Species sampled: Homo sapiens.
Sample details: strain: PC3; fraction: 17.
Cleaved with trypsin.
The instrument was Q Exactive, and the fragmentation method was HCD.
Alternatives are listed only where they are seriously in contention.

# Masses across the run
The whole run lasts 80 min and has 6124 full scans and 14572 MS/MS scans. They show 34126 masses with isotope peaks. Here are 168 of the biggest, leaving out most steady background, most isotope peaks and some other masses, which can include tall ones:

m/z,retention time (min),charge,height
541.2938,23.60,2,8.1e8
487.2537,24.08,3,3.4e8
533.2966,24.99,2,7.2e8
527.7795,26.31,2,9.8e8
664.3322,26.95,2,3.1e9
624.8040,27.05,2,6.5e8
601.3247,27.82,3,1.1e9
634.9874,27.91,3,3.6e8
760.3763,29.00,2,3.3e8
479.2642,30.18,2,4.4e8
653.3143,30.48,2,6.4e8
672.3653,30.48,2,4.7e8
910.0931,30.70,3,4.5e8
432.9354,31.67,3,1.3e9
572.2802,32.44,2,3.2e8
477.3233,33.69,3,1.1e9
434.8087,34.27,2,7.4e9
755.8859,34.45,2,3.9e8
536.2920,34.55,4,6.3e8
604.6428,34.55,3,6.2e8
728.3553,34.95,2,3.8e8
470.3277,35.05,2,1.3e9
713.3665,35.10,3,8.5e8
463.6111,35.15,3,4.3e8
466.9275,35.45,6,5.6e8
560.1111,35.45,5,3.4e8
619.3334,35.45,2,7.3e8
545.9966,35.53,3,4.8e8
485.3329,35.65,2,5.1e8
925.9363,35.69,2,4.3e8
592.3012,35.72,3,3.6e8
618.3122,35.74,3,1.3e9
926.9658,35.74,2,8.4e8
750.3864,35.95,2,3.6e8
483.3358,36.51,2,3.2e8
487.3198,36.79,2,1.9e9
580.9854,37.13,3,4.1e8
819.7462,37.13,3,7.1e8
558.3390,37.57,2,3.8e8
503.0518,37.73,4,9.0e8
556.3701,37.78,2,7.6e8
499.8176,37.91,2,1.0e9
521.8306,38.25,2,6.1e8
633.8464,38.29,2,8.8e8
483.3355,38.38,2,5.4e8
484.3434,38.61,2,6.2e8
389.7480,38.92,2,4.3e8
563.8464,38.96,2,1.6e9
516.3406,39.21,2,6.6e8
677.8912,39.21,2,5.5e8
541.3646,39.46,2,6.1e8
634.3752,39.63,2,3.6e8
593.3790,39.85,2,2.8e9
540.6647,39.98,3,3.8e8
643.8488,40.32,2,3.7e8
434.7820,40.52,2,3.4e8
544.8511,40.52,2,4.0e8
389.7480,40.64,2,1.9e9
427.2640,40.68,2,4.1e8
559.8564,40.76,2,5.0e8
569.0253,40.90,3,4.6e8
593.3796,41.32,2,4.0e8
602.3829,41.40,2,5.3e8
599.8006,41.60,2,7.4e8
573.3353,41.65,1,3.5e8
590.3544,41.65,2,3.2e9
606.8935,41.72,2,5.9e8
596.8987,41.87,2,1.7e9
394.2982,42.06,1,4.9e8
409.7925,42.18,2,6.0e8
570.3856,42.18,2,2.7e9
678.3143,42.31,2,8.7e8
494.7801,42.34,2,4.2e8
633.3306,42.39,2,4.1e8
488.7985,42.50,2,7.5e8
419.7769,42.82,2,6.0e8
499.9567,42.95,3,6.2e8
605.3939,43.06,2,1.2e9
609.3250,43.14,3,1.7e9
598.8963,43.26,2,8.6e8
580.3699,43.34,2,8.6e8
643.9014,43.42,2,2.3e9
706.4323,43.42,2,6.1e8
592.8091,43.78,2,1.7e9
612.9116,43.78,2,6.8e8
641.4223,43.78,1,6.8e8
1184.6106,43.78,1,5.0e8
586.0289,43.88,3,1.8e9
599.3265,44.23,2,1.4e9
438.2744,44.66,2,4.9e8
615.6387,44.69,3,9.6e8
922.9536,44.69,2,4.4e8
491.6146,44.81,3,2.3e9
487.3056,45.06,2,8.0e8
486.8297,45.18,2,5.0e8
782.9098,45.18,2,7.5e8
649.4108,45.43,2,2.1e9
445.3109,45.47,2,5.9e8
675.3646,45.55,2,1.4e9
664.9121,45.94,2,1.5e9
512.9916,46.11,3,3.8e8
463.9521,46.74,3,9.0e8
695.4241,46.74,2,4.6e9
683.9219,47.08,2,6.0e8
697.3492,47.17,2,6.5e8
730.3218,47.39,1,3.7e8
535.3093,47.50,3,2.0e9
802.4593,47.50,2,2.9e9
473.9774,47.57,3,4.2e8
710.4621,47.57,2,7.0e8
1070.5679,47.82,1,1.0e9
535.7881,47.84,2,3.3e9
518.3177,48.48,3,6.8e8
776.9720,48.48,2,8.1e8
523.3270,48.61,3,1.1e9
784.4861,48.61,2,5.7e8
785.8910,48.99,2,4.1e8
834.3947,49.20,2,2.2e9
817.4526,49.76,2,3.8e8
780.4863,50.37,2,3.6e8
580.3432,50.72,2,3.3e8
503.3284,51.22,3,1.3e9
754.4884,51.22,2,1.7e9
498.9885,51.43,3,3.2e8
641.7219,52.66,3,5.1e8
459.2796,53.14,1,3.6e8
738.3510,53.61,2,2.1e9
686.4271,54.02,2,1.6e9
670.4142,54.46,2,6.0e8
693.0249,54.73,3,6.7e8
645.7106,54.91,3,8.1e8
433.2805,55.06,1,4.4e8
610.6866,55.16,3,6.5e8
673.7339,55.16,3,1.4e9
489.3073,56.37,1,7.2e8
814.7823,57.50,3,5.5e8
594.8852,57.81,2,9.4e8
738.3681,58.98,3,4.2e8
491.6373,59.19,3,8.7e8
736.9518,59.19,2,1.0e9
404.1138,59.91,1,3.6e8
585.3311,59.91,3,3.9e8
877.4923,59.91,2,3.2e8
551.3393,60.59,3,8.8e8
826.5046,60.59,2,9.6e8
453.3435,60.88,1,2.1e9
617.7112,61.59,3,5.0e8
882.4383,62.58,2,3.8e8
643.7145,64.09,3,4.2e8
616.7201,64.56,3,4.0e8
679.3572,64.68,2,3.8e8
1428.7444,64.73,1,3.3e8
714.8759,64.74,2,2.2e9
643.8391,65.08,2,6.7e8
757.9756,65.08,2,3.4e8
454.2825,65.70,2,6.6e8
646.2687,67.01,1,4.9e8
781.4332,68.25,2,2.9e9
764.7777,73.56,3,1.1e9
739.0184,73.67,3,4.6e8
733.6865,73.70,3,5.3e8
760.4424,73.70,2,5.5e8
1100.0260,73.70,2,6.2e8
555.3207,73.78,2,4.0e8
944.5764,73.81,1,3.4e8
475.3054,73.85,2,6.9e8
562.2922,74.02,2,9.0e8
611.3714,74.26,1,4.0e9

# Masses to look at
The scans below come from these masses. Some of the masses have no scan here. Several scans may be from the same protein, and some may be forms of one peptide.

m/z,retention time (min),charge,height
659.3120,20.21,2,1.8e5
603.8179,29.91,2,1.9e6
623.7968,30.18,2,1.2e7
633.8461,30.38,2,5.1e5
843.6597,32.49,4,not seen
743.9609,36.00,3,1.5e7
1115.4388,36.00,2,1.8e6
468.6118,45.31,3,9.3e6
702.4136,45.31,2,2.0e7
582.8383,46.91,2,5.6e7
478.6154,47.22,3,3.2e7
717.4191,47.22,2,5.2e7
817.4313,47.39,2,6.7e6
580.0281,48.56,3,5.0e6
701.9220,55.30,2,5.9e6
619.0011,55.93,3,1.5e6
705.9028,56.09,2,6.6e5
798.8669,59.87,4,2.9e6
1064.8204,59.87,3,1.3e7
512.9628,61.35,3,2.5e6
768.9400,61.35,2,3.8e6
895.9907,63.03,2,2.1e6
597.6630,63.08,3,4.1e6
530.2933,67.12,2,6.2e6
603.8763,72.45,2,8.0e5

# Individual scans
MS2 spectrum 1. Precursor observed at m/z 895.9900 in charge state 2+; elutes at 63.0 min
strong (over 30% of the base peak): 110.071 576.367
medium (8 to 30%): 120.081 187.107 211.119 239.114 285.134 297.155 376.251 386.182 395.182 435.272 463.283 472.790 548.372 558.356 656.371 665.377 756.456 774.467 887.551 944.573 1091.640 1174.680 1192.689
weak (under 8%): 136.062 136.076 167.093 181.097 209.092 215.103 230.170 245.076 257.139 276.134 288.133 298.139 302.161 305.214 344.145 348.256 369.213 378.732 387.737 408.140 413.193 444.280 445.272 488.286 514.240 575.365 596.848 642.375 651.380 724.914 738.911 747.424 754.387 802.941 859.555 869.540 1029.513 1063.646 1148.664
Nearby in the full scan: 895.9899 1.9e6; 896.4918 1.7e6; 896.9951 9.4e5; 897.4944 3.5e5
Peak labels: 187.107 is y_2 +PA, 376.251 is b_1 +[+304.2071]-A, 463.283 is b_2 +S, 576.367 is b_3 +L, 774.467 is b_5 +PT, 887.551 is b_6 +L, 944.573 is b_7 +G, 1091.640 is b_8 +F, 1192.689 is b_9 +T, 665.377 is b_10^2+ +H, 738.911 is b_11^2+ +F, 802.941 is b_12^2+ +Q, 297.155 is y_3-H2O, 298.139 is y_3-NH3, 445.272 is b_2-H2O, 558.356 is b_3-H2O, 756.456 is b_5-H2O, 869.540 is b_6-H2O, 1174.680 is b_9-H2O, 656.371 is b_10-H2O^2+, 348.256 is a_1, 548.372 is a_3, 859.555 is a_6, 1063.646 is a_8, 211.119 is internal TH-CO, 239.114 is internal TH, 257.139 is internal HF-CO, 276.134 is internal FQ, 285.134 is internal HF, 369.213 is internal PTLG, 386.182 is internal FTH, 413.193 is internal HFQ, 514.240 is internal THFQ, 110.071 is imm. H, 120.081 is imm. F, 305.214 is intact tag
Possible peptides:
1. [+304.2071]-ASLPTLGFTHFQPA (99%)
From: Adenylosuccinate lyase (ADSL, P30566)

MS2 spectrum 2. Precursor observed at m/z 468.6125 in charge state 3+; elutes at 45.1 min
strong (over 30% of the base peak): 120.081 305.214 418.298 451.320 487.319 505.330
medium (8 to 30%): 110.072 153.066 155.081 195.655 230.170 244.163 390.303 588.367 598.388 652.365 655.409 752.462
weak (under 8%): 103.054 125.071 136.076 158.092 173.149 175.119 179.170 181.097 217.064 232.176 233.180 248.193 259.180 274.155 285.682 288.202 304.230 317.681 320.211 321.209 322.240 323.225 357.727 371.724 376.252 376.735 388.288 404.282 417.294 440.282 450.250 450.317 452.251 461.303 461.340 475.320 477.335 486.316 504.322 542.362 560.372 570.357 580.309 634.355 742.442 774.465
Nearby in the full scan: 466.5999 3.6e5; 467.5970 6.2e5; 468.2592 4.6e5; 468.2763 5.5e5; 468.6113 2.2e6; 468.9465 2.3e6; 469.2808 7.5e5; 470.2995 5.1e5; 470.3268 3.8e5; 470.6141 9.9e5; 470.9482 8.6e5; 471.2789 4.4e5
Peak labels: 451.320 is y_1 +K[+304.2071], 598.388 is y_2 +F, 655.409 is y_3 +G, 752.462 is y_4 +P, 376.735 is y_4^2+, 450.250 is y_5^2+ +M[+15.9949], 418.298 is b_1 +[+304.2071]-I, 505.330 is b_2 +S, 652.365 is b_3 +M[+15.9949], 487.319 is b_2-H2O, 588.367 is b_3-CH4SO, 634.355 is b_3-H2O, 742.442 is b_5-CH4SO, 390.303 is a_1, 477.335 is a_2, 155.081 is internal PG, 120.081 is imm. F, 305.214 is intact tag
Possible peptides:
1. [+304.2071]-ISM[+15.9949]PGFK[+304.2071] (99%)
From: Neuroblast differentiation-associated protein AHNAK (AHNAK, Q09666)

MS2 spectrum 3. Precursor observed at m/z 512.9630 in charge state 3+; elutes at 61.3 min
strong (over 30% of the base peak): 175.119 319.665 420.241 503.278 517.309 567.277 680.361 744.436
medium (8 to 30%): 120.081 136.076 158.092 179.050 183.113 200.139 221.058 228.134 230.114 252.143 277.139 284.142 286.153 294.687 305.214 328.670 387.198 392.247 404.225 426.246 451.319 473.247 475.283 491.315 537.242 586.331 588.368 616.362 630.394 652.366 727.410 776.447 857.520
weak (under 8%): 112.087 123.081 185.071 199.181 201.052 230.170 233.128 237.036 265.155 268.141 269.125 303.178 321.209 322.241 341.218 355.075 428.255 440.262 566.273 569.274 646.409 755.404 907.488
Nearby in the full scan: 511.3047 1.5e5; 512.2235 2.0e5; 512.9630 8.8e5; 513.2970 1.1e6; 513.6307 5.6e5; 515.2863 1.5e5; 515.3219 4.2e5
Peak labels: 175.119 is y_1 +R, 303.178 is y_2 +Q, 404.225 is y_3 +T, 517.309 is y_4 +L, 630.394 is y_5 +I, 744.436 is y_6 +N, 857.520 is y_7 +I, 420.241 is b_1 +[+304.2071]-D, 567.277 is b_2 +M[+15.9949], 680.361 is b_3 +L, 907.488 is b_5 +IN, 158.092 is y_1-NH3, 286.153 is y_2-NH3, 387.198 is y_3-NH3, 727.410 is y_6-NH3, 503.278 is b_2-CH4SO, 616.362 is b_3-CH4SO, 392.247 is a_1, 652.366 is a_3, 200.139 is internal IN-CO, 228.134 is internal IN, 230.114 is internal TQ, 341.218 is internal LIN, 112.087 is imm. R-NH3, 305.214 is intact tag
Possible peptides:
1. [+304.2071]-DM[+15.9949]LINILTQR (99%)
From: Annexin A10 (ANXA10, Q9UJ72)

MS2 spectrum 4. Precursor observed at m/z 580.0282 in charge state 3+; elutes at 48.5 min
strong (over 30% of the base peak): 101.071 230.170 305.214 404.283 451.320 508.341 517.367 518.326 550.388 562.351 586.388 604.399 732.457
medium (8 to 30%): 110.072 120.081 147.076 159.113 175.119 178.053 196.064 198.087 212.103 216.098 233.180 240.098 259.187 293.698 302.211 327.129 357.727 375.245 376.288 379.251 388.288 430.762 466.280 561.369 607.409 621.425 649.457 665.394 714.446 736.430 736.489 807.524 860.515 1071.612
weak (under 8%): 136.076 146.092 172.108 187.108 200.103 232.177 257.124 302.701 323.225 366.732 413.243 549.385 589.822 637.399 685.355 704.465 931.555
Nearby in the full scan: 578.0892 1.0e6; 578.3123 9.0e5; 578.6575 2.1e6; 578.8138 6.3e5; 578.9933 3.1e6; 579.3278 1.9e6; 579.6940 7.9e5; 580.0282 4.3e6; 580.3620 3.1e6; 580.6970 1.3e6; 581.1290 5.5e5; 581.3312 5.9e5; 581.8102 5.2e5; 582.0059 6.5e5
Peak labels: 451.320 is y_1 +K[+304.2071], 550.388 is y_2 +V, 649.457 is y_3 +V, 736.489 is y_4 +S, 807.524 is y_5 +A, 404.283 is b_1 +[+304.2071]-V, 517.367 is b_2 +L, 604.399 is b_3 +S, 732.457 is b_4 +Q, 860.515 is b_5 +Q, 931.555 is b_6 +A, 586.388 is b_3-H2O, 714.446 is b_4-H2O, 1071.612 is b_8-H2O, 376.288 is a_1, 704.465 is a_4, 159.113 is internal SV-CO, 172.108 is internal QA-CO, 187.108 is internal SV, 198.087 is internal SQ-H2O, 200.103 is internal QA, 216.098 is internal SQ, 257.124 is internal QQ, 101.071 is imm. Q, 305.214 is intact tag
Possible peptides:
1. [+304.2071]-VLSQQAASVVK[+304.2071] (99%)
From: Adenylosuccinate lyase (ADSL, P30566)

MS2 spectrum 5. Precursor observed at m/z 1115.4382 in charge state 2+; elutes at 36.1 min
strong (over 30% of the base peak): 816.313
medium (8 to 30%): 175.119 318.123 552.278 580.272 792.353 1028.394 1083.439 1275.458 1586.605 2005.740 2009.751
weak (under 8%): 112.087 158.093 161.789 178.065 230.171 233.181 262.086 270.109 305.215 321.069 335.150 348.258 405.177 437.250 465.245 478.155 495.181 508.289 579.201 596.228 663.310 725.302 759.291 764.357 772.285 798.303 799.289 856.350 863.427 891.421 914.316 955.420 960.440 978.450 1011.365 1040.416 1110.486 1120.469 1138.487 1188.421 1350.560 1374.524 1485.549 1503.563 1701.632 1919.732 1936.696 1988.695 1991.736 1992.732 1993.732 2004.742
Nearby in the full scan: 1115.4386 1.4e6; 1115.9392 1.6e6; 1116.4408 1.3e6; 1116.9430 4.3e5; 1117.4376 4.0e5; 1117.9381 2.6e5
Peak labels: 175.119 is y_1 +R, 335.150 is y_2 +C[+57.0215], 495.181 is y_3 +C[+57.0215], 596.228 is y_4 +T, 759.291 is y_5 +Y, 816.313 is y_6 +G, 1028.394 is y_8 +PD, 1188.421 is y_9 +C[+57.0215], 1275.458 is y_10 +S, 1374.524 is y_11 +V, 1503.563 is y_12 +E, 465.245 is b_1 +[+304.2071]-C[+57.0215], 580.272 is b_2 +D, 856.350 is b_4 +M[+15.9949]E, 955.420 is b_5 +V, 158.093 is y_1-NH3, 318.123 is y_2-NH3, 478.155 is y_3-NH3, 579.201 is y_4-NH3, 798.303 is y_6-H2O, 799.289 is y_6-NH3, 914.316 is y_7-NH3, 1011.365 is y_8-NH3, 1485.549 is y_12-H2O, 1586.605 is y_13-CH4SO, 1701.632 is y_14-CH4SO, 663.310 is b_3-CH4SO, 792.353 is b_4-CH4SO, 891.421 is b_5-CH4SO, 978.450 is b_6-CH4SO, 1138.487 is b_7-CH4SO, 1350.560 is b_9-CH4SO, 437.250 is a_1, 552.278 is a_2, 1083.439 is precursor-CH4SO^2+, 262.086 is internal TC[+57.0215], 270.109 is internal PDG, 321.069 is internal C[+57.0215]C[+57.0215], 112.087 is imm. R-NH3, 305.215 is intact tag
Possible peptides:
1. [+304.2071]-C[+57.0215]DM[+15.9949]EVSC[+57.0215]PDGYTC[+57.0215]C[+57.0215]R (99%)
From: Progranulin (GRN, P28799)

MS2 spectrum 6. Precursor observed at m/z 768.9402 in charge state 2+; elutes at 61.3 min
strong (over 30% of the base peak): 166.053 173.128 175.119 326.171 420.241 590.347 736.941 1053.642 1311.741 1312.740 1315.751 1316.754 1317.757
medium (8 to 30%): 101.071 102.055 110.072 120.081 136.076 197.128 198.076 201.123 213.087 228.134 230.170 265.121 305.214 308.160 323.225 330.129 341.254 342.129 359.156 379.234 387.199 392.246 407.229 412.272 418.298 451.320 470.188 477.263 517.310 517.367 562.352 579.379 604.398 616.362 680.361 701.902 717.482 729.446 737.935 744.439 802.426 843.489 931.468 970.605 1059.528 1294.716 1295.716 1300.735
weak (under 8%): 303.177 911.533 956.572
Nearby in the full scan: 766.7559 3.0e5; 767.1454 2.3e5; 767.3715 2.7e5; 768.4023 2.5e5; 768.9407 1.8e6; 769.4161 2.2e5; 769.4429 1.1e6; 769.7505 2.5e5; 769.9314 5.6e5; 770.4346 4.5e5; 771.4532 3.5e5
Same neutral mass as scan 3, at another charge and at about the same time. The peaks in common include that scan's b_1, b_3, y_1, y_2, y_4 and y_6.
Peak labels: 175.119 is y_1 +R, 303.177 is y_2 +Q, 517.310 is y_4 +LT, 744.439 is y_6 +NI, 970.605 is y_8 +LI, 420.241 is b_1 +[+304.2071]-D, 680.361 is b_3 +M[+15.9949]L, 387.199 is y_3-NH3, 1053.642 is y_9-CH4SO, 616.362 is b_3-CH4SO, 729.446 is b_4-CH4SO, 843.489 is b_5-CH4SO, 956.572 is b_6-CH4SO, 392.246 is a_1, 736.941 is precursor-CH4SO^2+, 101.071 is imm. Q, 305.214 is intact tag
Possible peptides:
1. [+304.2071]-DM[+15.9949]LINILTQR (90%)
From: Annexin A10 (ANXA10, Q9UJ72)

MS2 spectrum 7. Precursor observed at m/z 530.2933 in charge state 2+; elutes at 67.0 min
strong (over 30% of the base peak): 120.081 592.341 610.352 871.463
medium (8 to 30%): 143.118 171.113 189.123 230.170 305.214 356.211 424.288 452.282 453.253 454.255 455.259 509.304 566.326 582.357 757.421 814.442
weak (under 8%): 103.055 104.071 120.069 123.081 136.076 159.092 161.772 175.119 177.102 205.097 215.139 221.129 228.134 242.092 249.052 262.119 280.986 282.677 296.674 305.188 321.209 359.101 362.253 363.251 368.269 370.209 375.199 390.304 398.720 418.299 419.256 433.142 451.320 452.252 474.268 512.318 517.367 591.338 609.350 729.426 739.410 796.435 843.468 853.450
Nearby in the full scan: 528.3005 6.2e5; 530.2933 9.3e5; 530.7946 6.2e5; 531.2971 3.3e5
Peak labels: 189.123 is y_2 +LG, 452.282 is b_1 +[+304.2071]-F, 509.304 is b_2 +G, 610.352 is b_3 +T, 757.421 is b_4 +F, 814.442 is b_5 +G, 871.463 is b_6 +G, 171.113 is y_2-H2O, 228.134 is y_3-H2O, 592.341 is b_3-H2O, 739.410 is b_4-H2O, 796.435 is b_5-H2O, 853.450 is b_6-H2O, 424.288 is a_1, 582.357 is a_3, 729.426 is a_4, 843.468 is a_6, 177.102 is internal FG-CO, 205.097 is internal FG, 262.119 is internal FGG, 120.081 is imm. F, 305.214 is intact tag
Possible peptides:
1. [+304.2071]-FGTFGGLG (98%)
From: Neuroblast differentiation-associated protein AHNAK (AHNAK, Q09666)

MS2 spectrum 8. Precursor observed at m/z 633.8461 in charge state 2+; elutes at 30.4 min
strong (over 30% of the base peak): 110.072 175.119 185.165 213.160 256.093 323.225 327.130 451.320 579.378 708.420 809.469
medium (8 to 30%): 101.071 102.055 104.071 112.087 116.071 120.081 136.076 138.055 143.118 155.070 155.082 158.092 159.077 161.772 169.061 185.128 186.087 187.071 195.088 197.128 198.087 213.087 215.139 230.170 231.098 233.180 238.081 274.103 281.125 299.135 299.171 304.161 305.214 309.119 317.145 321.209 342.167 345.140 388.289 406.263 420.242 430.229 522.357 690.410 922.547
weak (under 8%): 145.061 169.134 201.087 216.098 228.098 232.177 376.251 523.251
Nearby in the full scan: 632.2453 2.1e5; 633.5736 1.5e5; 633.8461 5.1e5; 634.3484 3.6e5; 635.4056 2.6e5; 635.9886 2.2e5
Peak labels: 451.320 is y_1 +K[+304.2071], 522.357 is y_2 +A, 579.378 is y_3 +G, 708.420 is y_4 +E, 809.469 is y_5 +T, 922.547 is y_6 +L, 187.071 is b_2 +EG, 274.103 is b_3 +S, 345.140 is b_4 +A, 690.410 is y_4-H2O, 169.061 is b_2-H2O, 256.093 is b_3-H2O, 327.130 is b_4-H2O, 102.055 is a_1, 159.077 is a_2, 317.145 is a_4, 198.087 is internal GSA-H2O, 216.098 is internal GSA, 305.214 is intact tag
Possible peptides:
1. EGSALTEGAK[+304.2071] (99%)
From: Band 4.1-like protein 3 (EPB41L3, Q9Y2J2)

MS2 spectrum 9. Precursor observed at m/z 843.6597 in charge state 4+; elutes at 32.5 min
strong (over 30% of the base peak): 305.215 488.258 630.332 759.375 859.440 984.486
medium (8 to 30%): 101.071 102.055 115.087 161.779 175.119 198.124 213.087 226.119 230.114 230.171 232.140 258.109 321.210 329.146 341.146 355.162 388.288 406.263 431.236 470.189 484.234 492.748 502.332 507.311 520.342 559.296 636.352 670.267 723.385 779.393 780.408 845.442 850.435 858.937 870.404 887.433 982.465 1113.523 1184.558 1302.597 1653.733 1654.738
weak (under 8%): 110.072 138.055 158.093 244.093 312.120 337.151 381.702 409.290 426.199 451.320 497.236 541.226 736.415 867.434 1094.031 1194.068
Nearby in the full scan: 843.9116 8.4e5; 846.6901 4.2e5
Peak labels: 175.119 is y_1 +R, 232.140 is y_2 +G, 431.236 is y_4 +AQ, 488.258 is y_5 +G, 559.296 is y_6 +A, 630.332 is y_7 +A, 759.375 is y_8 +E, 887.433 is y_9 +Q, 984.486 is y_10 +P, 492.748 is y_10^2+, 1113.523 is y_11 +E, 1184.558 is y_12 +A, 1653.733 is y_16, 406.263 is b_1 +[+304.2071]-T, 507.311 is b_2 +T, 636.352 is b_3 +E, 723.385 is b_4 +S, 780.408 is b_5 +G, 867.434 is b_6 +S, 982.465 is b_7 +D, 859.440 is b_11^2+, 1094.031 is b_15^2+, 1194.068 is b_17^2+ +AE, 158.093 is y_1-NH3, 870.404 is y_9-NH3, 484.234 is y_10-NH3^2+, 850.435 is b_11-H2O^2+, 198.124 is internal PQ-CO, 213.087 is internal PD, 226.119 is internal PQ, 230.114 is internal QE-CO, 244.093 is internal DQ, 258.109 is internal QE, 329.146 is internal QEA, 337.151 is internal EPQ-H2O, 341.146 is internal PDQ, 355.162 is internal EPQ, 426.199 is internal AEPQ, 470.189 is internal PDQE, 497.236 is internal PQEAA, 502.332 is internal SK[+304.2071]-H2O, 520.342 is internal SK[+304.2071], 541.226 is internal PDQEA, 670.267 is internal PDQEAE, 736.415 is internal SESK[+304.2071], 101.071 is imm. Q, 102.055 is imm. E, 305.215 is intact tag, 1654.738 is y_16 iso1
Possible peptides:
1. [+304.2071]-TTESGSDSESK[+304.2071]PDQEAEPQEAAGAQGR selected as M+1 (99%)
From: Band 4.1-like protein 3 (EPB41L3, Q9Y2J2)

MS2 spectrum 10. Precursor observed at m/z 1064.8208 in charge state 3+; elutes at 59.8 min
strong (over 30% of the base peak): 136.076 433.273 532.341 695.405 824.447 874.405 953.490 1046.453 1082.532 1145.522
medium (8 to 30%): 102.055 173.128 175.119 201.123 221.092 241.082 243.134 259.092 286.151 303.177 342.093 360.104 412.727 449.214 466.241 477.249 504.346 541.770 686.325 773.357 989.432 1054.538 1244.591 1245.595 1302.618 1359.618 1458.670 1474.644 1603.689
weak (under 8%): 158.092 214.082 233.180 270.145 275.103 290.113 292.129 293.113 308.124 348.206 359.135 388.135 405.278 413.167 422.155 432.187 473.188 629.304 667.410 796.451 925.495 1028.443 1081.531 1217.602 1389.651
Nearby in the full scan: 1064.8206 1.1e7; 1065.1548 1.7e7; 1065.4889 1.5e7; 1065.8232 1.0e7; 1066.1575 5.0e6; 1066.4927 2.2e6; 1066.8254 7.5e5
Peak labels: 175.119 is y_1 +R, 303.177 is y_2 +Q, 466.241 is y_3 +Y, 629.304 is y_4 +Y, 686.325 is y_5 +G, 773.357 is y_6 +S, 874.405 is y_7 +T, 989.432 is y_8 +D, 1046.453 is y_9 +G, 1145.522 is y_10 +V, 1244.591 is y_11 +V, 1359.618 is y_12 +D, 1474.644 is y_13 +D, 1603.689 is y_14 +E, 433.273 is b_1 +[+304.2071]-Q, 532.341 is b_2 +V, 695.405 is b_3 +Y, 824.447 is b_4 +E, 953.490 is b_5 +E, 1082.532 is b_6 +E, 1245.595 is b_7 +Y, 1302.618 is b_8 +G, 1389.651 is b_9 +S, 158.092 is y_1-NH3, 286.151 is y_2-NH3, 449.214 is y_3-NH3, 1028.443 is y_9-H2O, 1458.670 is b_10-H2O, 405.278 is a_1, 504.346 is a_2, 667.410 is a_3, 796.451 is a_4, 925.495 is a_5, 1054.538 is a_6, 1217.602 is a_7, 173.128 is internal SL-CO, 201.123 is internal SL, 221.092 is internal YG, 241.082 is internal EE-H2O, 243.134 is internal LE, 259.092 is internal EE, 275.103 is internal YE-H2O, 290.113 is internal YGS-H2O, 292.129 is internal YQ, 293.113 is internal YE, 308.124 is internal YGS, 342.093 is internal EDD-H2O, 360.104 is internal EDD, 388.135 is internal EEE, 422.155 is internal YEE, 473.188 is internal LEDD, 102.055 is imm. E, 136.076 is imm. Y
Possible peptides:
1. [+304.2071]-QVYEEEYGSSLEDDVVGDTSGYYQR (99%)
From: Annexin A5 (ANXA5, P08758)

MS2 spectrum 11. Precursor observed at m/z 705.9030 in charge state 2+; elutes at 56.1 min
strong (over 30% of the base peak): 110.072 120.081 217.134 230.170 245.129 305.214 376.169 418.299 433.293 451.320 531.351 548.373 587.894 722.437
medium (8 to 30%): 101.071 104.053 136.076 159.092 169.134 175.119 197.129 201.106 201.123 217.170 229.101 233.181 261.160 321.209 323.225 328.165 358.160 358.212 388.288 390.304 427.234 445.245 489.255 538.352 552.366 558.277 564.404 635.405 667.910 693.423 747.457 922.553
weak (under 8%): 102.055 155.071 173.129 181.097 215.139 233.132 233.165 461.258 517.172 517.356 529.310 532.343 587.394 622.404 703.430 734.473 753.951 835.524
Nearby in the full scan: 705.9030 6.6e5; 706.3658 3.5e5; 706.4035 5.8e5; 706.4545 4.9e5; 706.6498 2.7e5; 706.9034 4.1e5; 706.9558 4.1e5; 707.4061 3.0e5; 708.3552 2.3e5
Peak labels: 451.320 is y_1 +K[+304.2071], 548.373 is y_2 +P, 635.405 is y_3 +S, 722.437 is y_4 +S, 835.524 is y_5 +I, 922.553 is y_6 +S, 229.101 is b_2 +MP, 376.169 is b_3 +F, 489.255 is b_4 +L, 531.351 is y_2-NH3, 358.160 is b_3-H2O, 558.277 is b_5-H2O, 201.106 is a_2, 461.258 is a_4, 173.129 is internal LS-CO, 201.123 is internal LS, 217.134 is internal PF-CO, 233.165 is internal FL-CO, 245.129 is internal PF, 261.160 is internal FL, 358.212 is internal PFL, 445.245 is internal PFLS, 104.053 is imm. M, 120.081 is imm. F, 305.214 is intact tag
Possible peptides:
1. MPFLSISSPK[+304.2071] (99%)
From: Neuroblast differentiation-associated protein AHNAK (AHNAK, Q09666)

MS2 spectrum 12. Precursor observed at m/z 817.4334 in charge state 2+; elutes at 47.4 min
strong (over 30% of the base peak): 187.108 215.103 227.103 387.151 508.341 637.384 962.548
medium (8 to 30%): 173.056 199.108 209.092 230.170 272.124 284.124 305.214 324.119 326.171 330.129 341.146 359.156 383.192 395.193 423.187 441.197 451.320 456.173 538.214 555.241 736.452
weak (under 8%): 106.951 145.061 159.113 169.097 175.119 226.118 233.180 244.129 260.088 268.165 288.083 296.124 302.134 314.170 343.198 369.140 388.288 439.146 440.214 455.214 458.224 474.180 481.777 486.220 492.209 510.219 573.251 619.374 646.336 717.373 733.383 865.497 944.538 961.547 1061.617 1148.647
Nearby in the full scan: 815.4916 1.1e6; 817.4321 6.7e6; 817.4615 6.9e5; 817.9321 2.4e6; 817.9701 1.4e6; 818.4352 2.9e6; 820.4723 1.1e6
Peak labels: 451.320 is y_1 +K[+304.2071], 508.341 is y_2 +G, 637.384 is y_3 +E, 736.452 is y_4 +V, 865.497 is y_5 +E, 962.548 is y_6 +P, 481.777 is y_6^2+, 1061.617 is y_7 +V, 1148.647 is y_8 +S, 173.056 is b_2 +GD, 272.124 is b_3 +V, 387.151 is b_4 +D, 486.220 is b_5 +V, 573.251 is b_6 +S, 619.374 is y_3-H2O, 944.538 is y_6-H2O, 369.140 is b_4-H2O, 555.241 is b_6-H2O, 145.061 is a_2, 244.129 is a_3, 359.156 is a_4, 458.224 is a_5, 159.113 is internal VS-CO, 169.097 is internal VS-H2O, 187.108 is internal VS, 199.108 is internal PE-CO, 209.092 is internal PE-H2O, 215.103 is internal DV, 227.103 is internal PE, 284.124 is internal DVS-H2O, 302.134 is internal DVS, 314.170 is internal VDV, 326.171 is internal VPE, 330.129 is internal DVD, 455.214 is internal PEVE, 305.214 is intact tag
Possible peptides:
1. GDVDVSVPEVEGK[+304.2071] (99%)
From: Neuroblast differentiation-associated protein AHNAK (AHNAK, Q09666)

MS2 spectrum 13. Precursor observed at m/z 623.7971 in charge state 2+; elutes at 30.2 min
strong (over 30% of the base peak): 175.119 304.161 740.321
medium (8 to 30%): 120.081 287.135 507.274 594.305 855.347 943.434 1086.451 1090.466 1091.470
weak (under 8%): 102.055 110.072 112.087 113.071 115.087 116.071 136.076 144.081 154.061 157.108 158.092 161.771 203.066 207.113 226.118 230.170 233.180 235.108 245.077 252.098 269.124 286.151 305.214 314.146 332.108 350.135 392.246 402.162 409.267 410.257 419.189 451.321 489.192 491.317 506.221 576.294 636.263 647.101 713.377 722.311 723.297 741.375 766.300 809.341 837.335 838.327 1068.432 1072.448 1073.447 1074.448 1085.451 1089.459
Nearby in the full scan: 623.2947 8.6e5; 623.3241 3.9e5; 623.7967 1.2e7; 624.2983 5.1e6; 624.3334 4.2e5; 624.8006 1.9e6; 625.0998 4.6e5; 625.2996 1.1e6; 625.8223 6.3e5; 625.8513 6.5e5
Peak labels: 175.119 is y_1 +R, 304.161 is y_2 +E, 419.189 is y_3 +D, 506.221 is y_4 +S, 740.321 is y_6 +SF, 855.347 is y_7 +N[+0.9840], 392.246 is b_1 +[+304.2071]-S, 507.274 is b_2 +N[+0.9840], 594.305 is b_3 +S, 741.375 is b_4 +F, 943.434 is b_6 +SD, 157.108 is y_1-H2O, 158.092 is y_1-NH3, 286.151 is y_2-H2O, 287.135 is y_2-NH3, 402.162 is y_3-NH3, 489.192 is y_4-NH3, 636.263 is y_5-NH3, 722.311 is y_6-H2O, 723.297 is y_6-NH3, 837.335 is y_7-H2O, 838.327 is y_7-NH3, 576.294 is b_3-H2O, 713.377 is a_4, 203.066 is internal N[+0.9840]S, 207.113 is internal SF-CO, 235.108 is internal SF, 245.077 is internal DE, 332.108 is internal SDE, 350.135 is internal N[+0.9840]SF, 102.055 is imm. E, 112.087 is imm. R-NH3, 120.081 is imm. F, 305.214 is intact tag
Possible peptides:
1. [+304.2071]-SN[+0.9840]SFSDER (99%)
From: Neuroblast differentiation-associated protein AHNAK (AHNAK, Q09666)

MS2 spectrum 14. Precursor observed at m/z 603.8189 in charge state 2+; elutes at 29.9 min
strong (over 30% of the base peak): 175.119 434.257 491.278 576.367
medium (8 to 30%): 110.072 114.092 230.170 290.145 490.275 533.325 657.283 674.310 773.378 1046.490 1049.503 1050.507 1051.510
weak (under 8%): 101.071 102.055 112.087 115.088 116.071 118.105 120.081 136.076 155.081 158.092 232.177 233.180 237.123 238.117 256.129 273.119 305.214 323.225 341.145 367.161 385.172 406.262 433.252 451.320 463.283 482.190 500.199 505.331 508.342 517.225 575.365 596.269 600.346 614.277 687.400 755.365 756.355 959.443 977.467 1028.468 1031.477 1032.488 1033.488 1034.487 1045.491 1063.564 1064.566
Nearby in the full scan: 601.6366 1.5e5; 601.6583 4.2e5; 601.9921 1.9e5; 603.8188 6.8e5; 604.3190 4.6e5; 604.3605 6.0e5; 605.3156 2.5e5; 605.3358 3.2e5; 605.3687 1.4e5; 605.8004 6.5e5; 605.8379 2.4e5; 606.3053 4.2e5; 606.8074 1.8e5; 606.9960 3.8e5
Peak labels: 175.119 is y_1 +R, 290.145 is y_2 +D, 674.310 is y_6, 773.378 is y_7 +V, 434.257 is b_1 +[+304.2071]-E, 533.325 is b_2 +V, 687.400 is b_4 +PG, 158.092 is y_1-NH3, 273.119 is y_2-NH3, 657.283 is y_6-NH3, 755.365 is y_7-H2O, 756.355 is y_7-NH3, 406.262 is a_1, 505.331 is a_2, 238.117 is internal PGT-H2O, 256.129 is internal PGT, 385.172 is internal PGTE, 500.199 is internal PGTED, 102.055 is imm. E, 112.087 is imm. R-NH3, 305.214 is intact tag
Possible peptides:
1. [+304.2071]-EVPGTEDR (99%)
From: Nuclear receptor coactivator 4 (NCOA4, Q13772)

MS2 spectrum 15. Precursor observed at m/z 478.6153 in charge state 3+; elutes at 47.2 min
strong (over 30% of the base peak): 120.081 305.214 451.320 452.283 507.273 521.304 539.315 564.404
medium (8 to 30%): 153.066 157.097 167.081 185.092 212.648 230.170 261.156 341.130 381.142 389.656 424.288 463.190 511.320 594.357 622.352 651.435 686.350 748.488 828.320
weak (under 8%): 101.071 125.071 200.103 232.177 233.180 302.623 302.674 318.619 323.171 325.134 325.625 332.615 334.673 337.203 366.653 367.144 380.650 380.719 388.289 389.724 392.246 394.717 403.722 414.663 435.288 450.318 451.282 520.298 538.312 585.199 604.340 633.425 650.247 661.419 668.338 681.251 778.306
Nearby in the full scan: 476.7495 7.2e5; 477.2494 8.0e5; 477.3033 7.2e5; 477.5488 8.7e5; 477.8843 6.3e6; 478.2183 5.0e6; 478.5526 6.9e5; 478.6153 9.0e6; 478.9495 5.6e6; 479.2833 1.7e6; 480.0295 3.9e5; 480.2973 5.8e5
Peak labels: 451.320 is y_1 +K[+304.2071], 564.404 is y_2 +L, 651.435 is y_3 +S, 748.488 is y_4 +P, 452.283 is b_1 +[+304.2071]-F, 539.315 is b_2 +S, 686.350 is b_3 +M[+15.9949], 633.425 is y_3-H2O, 521.304 is b_2-H2O, 622.352 is b_3-CH4SO, 668.338 is b_3-H2O, 424.288 is a_1, 511.320 is a_2, 157.097 is internal PS-CO, 167.081 is internal PS-H2O, 185.092 is internal PS, 120.081 is imm. F, 305.214 is intact tag
Possible peptides:
1. [+304.2071]-FSM[+15.9949]PSLK[+304.2071] (99%)
From: Neuroblast differentiation-associated protein AHNAK (AHNAK, Q09666)

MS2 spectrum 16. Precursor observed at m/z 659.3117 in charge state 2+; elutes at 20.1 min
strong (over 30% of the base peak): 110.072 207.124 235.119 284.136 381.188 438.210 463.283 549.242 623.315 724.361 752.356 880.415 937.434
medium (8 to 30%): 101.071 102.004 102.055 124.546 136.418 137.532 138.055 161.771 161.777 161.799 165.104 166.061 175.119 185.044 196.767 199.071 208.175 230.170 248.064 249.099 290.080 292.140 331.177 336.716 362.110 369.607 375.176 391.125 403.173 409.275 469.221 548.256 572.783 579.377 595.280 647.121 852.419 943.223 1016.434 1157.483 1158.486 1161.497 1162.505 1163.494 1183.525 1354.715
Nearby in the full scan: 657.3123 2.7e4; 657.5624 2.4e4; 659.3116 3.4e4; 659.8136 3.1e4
Peak labels: 284.136 is y_2 +HQ, 381.188 is y_3 +P, 438.210 is y_4 +G, 463.283 is b_2 +[+304.2071]-GT, 623.315 is b_3 +C[+57.0215], 752.356 is b_4 +E, 880.415 is b_5 +Q, 937.434 is b_6 +G, 549.242 is y_5-NH3, 724.361 is a_4, 852.419 is a_5, 292.140 is internal GPH, 391.125 is internal TC[+57.0215]E, 101.071 is imm. Q, 102.055 is imm. E, 110.072 is imm. H
Possible peptides:
1. [+304.2071]-GTC[+57.0215]EQGPHQ (99%)
From: Progranulin (GRN, P28799)

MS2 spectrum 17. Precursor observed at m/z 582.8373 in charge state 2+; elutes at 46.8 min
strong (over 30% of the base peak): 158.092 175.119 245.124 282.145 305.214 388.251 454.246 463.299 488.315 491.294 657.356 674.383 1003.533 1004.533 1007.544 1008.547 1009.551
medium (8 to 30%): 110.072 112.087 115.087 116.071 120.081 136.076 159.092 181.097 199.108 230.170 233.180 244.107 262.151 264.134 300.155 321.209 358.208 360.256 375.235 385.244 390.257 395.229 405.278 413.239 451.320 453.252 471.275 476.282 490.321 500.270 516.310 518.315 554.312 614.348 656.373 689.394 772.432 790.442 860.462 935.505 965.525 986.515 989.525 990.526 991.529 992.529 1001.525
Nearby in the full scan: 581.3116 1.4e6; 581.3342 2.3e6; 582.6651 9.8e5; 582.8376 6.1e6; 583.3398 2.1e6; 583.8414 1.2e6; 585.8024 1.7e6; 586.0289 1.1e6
Peak labels: 175.119 is y_1 +R, 262.151 is y_2 +S, 375.235 is y_3 +L, 476.282 is y_4 +T, 674.383 is y_6 +PT, 491.294 is b_1 +[+304.2071]-W, 689.394 is b_3 +PT, 790.442 is b_4 +T, 158.092 is y_1-NH3, 245.124 is y_2-NH3, 358.208 is y_3-NH3, 656.373 is y_6-H2O, 657.356 is y_6-NH3, 772.432 is b_4-H2O, 463.299 is a_1, 282.145 is internal PTT-H2O, 300.155 is internal PTT, 413.239 is internal PTTL, 500.270 is internal PTTLS, 112.087 is imm. R-NH3, 159.092 is imm. W, 305.214 is intact tag
Possible peptides:
1. [+304.2071]-WPTTLSR (99%)
From: Progranulin (GRN, P28799)

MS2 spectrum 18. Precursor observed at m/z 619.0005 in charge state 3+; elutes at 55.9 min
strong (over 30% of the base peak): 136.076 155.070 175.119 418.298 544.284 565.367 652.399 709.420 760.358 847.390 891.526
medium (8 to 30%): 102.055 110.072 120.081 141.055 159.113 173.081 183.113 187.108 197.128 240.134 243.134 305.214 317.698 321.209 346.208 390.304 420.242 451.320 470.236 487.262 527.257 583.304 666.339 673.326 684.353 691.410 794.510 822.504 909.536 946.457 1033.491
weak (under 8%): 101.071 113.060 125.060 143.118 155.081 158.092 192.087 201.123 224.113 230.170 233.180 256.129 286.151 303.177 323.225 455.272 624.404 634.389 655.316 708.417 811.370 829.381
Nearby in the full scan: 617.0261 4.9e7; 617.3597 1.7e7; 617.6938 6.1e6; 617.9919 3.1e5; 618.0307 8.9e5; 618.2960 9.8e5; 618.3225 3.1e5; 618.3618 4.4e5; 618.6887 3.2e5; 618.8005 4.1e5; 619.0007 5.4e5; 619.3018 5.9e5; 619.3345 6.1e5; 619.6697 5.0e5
Peak labels: 175.119 is y_1 +R, 303.177 is y_2 +Q, 487.262 is y_4 +PS, 544.284 is y_5 +G, 673.326 is y_6 +E, 760.358 is y_7 +S, 847.390 is y_8 +S, 946.457 is y_9 +V, 1033.491 is y_10 +S, 418.298 is b_1 +[+304.2071]-L, 565.367 is b_2 +F, 652.399 is b_3 +S, 709.420 is b_4 +G, 822.504 is b_5 +L, 909.536 is b_6 +S, 158.092 is y_1-NH3, 286.151 is y_2-NH3, 470.236 is y_4-NH3, 527.257 is y_5-NH3, 655.316 is y_6-H2O, 829.381 is y_8-H2O, 634.389 is b_3-H2O, 691.410 is b_4-H2O, 891.526 is b_6-H2O, 390.304 is a_1, 624.404 is a_3, 794.510 is a_5, 155.081 is internal GP, 159.113 is internal SV-CO, 183.113 is internal LS-H2O, 187.108 is internal SV, 201.123 is internal LS, 101.071 is imm. Q, 102.055 is imm. E, 120.081 is imm. F, 305.214 is intact tag
Possible peptides:
1. [+304.2071]-LFSGLSVSSEGPSQR (99%)
From: Disks large-associated protein 5 (DLGAP5, Q15398)

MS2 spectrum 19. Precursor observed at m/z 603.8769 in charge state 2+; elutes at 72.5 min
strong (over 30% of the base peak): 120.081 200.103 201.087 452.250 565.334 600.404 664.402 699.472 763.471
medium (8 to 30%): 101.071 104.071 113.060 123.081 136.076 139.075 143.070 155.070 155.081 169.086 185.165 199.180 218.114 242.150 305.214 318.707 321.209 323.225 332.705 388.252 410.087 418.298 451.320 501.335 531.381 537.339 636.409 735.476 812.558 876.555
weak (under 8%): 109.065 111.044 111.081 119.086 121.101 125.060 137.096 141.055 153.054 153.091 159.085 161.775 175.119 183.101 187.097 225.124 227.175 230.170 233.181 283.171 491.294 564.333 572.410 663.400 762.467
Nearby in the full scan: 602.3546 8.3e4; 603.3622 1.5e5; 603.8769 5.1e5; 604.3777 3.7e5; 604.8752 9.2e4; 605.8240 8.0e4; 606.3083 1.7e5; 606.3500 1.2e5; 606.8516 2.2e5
Peak labels: 218.114 is y_2 +QA, 452.250 is b_1 +[+304.2071]-M[+15.9949], 565.334 is b_2 +L, 664.402 is b_3 +V, 763.471 is b_4 +V, 876.555 is b_5 +L, 200.103 is y_2-H2O, 201.087 is y_2-NH3, 501.335 is b_2-CH4SO, 600.404 is b_3-CH4SO, 699.472 is b_4-CH4SO, 812.558 is b_5-CH4SO, 537.339 is a_2, 636.409 is a_3, 735.476 is a_4, 101.071 is imm. Q, 305.214 is intact tag
Possible peptides:
1. [+304.2071]-M[+15.9949]LVVLLQA (99%)
From: Annexin A5 (ANXA5, P08758)

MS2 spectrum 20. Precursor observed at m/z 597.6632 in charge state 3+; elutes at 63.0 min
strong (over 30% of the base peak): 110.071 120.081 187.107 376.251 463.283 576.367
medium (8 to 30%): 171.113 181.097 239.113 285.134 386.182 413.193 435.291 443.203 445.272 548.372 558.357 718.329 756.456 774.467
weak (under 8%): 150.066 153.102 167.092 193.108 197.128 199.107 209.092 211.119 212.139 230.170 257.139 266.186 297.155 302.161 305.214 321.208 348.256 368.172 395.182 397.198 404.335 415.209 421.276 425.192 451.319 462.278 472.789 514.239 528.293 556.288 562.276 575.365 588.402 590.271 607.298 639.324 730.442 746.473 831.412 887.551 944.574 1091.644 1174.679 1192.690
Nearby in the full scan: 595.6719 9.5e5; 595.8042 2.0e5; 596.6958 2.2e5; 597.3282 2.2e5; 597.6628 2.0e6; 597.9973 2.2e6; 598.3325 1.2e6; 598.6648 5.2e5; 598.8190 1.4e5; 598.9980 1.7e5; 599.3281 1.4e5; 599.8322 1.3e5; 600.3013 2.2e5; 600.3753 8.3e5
The same neutral mass as scan 1, in a different charge state and at about the same time. Shared peaks include scan 1's b_2, b_3, b_5, b_6, b_7, b_8, b_9 and y_2.
Peak labels: 187.107 is y_2 +PA, 376.251 is b_1 +[+304.2071]-A, 463.283 is b_2 +S, 576.367 is b_3 +L, 774.467 is b_5 +PT, 887.551 is b_6 +L, 944.574 is b_7 +G, 1091.644 is b_8 +F, 1192.690 is b_9 +T, 297.155 is y_3-H2O, 445.272 is b_2-H2O, 558.357 is b_3-H2O, 756.456 is b_5-H2O, 1174.679 is b_9-H2O, 348.256 is a_1, 435.291 is a_2, 548.372 is a_3, 746.473 is a_5, 171.113 is internal LG, 181.097 is internal PT-H2O, 199.107 is internal PT, 211.119 is internal TH-CO, 239.113 is internal TH, 257.139 is internal HF-CO, 285.134 is internal HF, 368.172 is internal FTH-H2O, 386.182 is internal FTH, 413.193 is internal HFQ, 443.203 is internal GFTH, 514.239 is internal THFQ, 110.071 is imm. H, 120.081 is imm. F, 305.214 is intact tag
Possible peptides:
1. [+304.2071]-ASLPTLGFTHFQPA (99%)
From: Adenylosuccinate lyase (ADSL, P30566)

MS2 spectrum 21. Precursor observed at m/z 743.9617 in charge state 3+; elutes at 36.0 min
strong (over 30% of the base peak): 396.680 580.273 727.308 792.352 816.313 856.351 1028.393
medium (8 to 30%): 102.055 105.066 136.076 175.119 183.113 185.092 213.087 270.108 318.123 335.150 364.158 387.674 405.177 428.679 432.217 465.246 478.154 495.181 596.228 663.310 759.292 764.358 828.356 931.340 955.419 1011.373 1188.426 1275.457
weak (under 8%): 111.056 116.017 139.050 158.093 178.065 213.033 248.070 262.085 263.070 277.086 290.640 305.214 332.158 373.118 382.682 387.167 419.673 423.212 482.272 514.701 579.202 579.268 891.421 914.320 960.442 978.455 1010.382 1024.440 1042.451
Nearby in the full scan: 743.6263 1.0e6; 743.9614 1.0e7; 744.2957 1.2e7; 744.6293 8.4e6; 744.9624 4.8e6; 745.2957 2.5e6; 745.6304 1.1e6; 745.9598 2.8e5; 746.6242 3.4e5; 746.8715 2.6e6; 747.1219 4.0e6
Same neutral mass as scan 5, in a different charge state and at about the same time. Shared peaks include scan 5's y_2, y_3, y_4, y_5, y_6, y_8, y_9 and y_10.
Peak labels: 175.119 is y_1 +R, 335.150 is y_2 +C[+57.0215], 495.181 is y_3 +C[+57.0215], 596.228 is y_4 +T, 759.292 is y_5 +Y, 816.313 is y_6 +G, 931.340 is y_7 +D, 1028.393 is y_8 +P, 514.701 is y_8^2+, 1188.426 is y_9 +C[+57.0215], 1275.457 is y_10 +S, 465.246 is b_1 +[+304.2071]-C[+57.0215], 580.273 is b_2 +D, 727.308 is b_3 +M[+15.9949], 856.351 is b_4 +E, 955.419 is b_5 +V, 1042.451 is b_6 +S, 158.093 is y_1-NH3, 318.123 is y_2-NH3, 478.154 is y_3-NH3, 579.202 is y_4-NH3, 914.320 is y_7-NH3, 1010.382 is y_8-H2O, 1011.373 is y_8-NH3, 663.310 is b_3-CH4SO, 792.352 is b_4-CH4SO, 891.421 is b_5-CH4SO, 978.455 is b_6-CH4SO, 1024.440 is b_6-H2O, 828.356 is a_4, 185.092 is internal PD-CO, 213.087 is internal PD, 248.070 is internal SC[+57.0215], 262.085 is internal TC[+57.0215], 263.070 is internal DM[+15.9949], 270.108 is internal PDG, 277.086 is internal M[+15.9949]E, 373.118 is internal C[+57.0215]PD, 102.055 is imm. E, 136.076 is imm. Y, 305.214 is intact tag
Possible peptides:
1. [+304.2071]-C[+57.0215]DM[+15.9949]EVSC[+57.0215]PDGYTC[+57.0215]C[+57.0215]R (99%)
From: Progranulin (GRN, P28799)

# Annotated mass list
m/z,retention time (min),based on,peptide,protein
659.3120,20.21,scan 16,[+304.2071]-GTC[+57.0215]EQGPHQ,GRN
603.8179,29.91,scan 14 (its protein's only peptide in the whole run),[+304.2071]-EVPGTEDR,NCOA4 (rests on one peptide)
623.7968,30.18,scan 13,[+304.2071]-SN[+0.9840]SFSDER,AHNAK
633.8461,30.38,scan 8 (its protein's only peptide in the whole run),EGSALTEGAK[+304.2071],EPB41L3 (rests on one peptide)
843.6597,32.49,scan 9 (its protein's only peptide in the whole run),[+304.2071]-TTESGSDSESK[+304.2071]PDQEAEPQEAAGAQGR selected as M+1,EPB41L3 (rests on one peptide)
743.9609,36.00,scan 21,[+304.2071]-C[+57.0215]DM[+15.9949]EVSC[+57.0215]PDGYTC[+57.0215]C[+57.0215]R,GRN
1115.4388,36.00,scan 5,[+304.2071]-C[+57.0215]DM[+15.9949]EVSC[+57.0215]PDGYTC[+57.0215]C[+57.0215]R,GRN
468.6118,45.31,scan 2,[+304.2071]-ISM[+15.9949]PGFK[+304.2071],AHNAK
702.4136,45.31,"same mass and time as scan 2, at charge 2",[+304.2071]-ISM[+15.9949]PGFK[+304.2071],AHNAK
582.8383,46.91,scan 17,[+304.2071]-WPTTLSR,GRN
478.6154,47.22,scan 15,[+304.2071]-FSM[+15.9949]PSLK[+304.2071],AHNAK
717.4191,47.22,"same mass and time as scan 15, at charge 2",[+304.2071]-FSM[+15.9949]PSLK[+304.2071],AHNAK
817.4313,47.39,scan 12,GDVDVSVPEVEGK[+304.2071],AHNAK
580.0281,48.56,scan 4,[+304.2071]-VLSQQAASVVK[+304.2071],ADSL
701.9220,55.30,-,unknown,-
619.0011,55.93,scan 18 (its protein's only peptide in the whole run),[+304.2071]-LFSGLSVSSEGPSQR,DLGAP5 (rests on one peptide)
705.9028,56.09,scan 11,MPFLSISSPK[+304.2071],AHNAK
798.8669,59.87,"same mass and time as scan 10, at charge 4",[+304.2071]-QVYEEEYGSSLEDDVVGDTSGYYQR,ANXA5
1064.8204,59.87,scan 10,[+304.2071]-QVYEEEYGSSLEDDVVGDTSGYYQR,ANXA5
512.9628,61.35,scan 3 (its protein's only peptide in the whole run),[+304.2071]-DM[+15.9949]LINILTQR,ANXA10 (rests on one peptide)
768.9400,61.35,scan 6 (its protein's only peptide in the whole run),[+304.2071]-DM[+15.9949]LINILTQR,ANXA10 (rests on one peptide)
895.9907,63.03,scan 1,[+304.2071]-ASLPTLGFTHFQPA,ADSL
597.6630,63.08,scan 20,[+304.2071]-ASLPTLGFTHFQPA,ADSL
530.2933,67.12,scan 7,[+304.2071]-FGTFGGLG,AHNAK
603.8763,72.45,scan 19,[+304.2071]-M[+15.9949]LVVLLQA,ANXA5

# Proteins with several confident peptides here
- Scans 1, 4 and 20: 2 peptides of Adenylosuccinate lyase (ADSL, P30566). These scans cover residues 150-163 and 405-415 of its 484 residues.
- Scans 2, 7, 11, 12, 13 and 15: 6 peptides of Neuroblast differentiation-associated protein AHNAK (AHNAK, Q09666). These scans cover residues 1006-1012, 2469-2481, 2774-2780, 3405-3414, 5780-5787 and 5822-5829 of its 5890 residues.
- Scans 5, 16, 17 and 21: 3 peptides of Progranulin (GRN, P28799). These scans cover residues 49-55, 284-298 and 333-341 of its 593 residues.
- Scans 8 and 9: 2 peptides of Band 4.1-like protein 3 (EPB41L3, Q9Y2J2). These scans cover residues 2-28 and 893-902 of its 1087 residues.
- Scans 10 and 19: 2 peptides of Annexin A5 (ANXA5, P08758). These scans cover residues 127-159 of its 320 residues.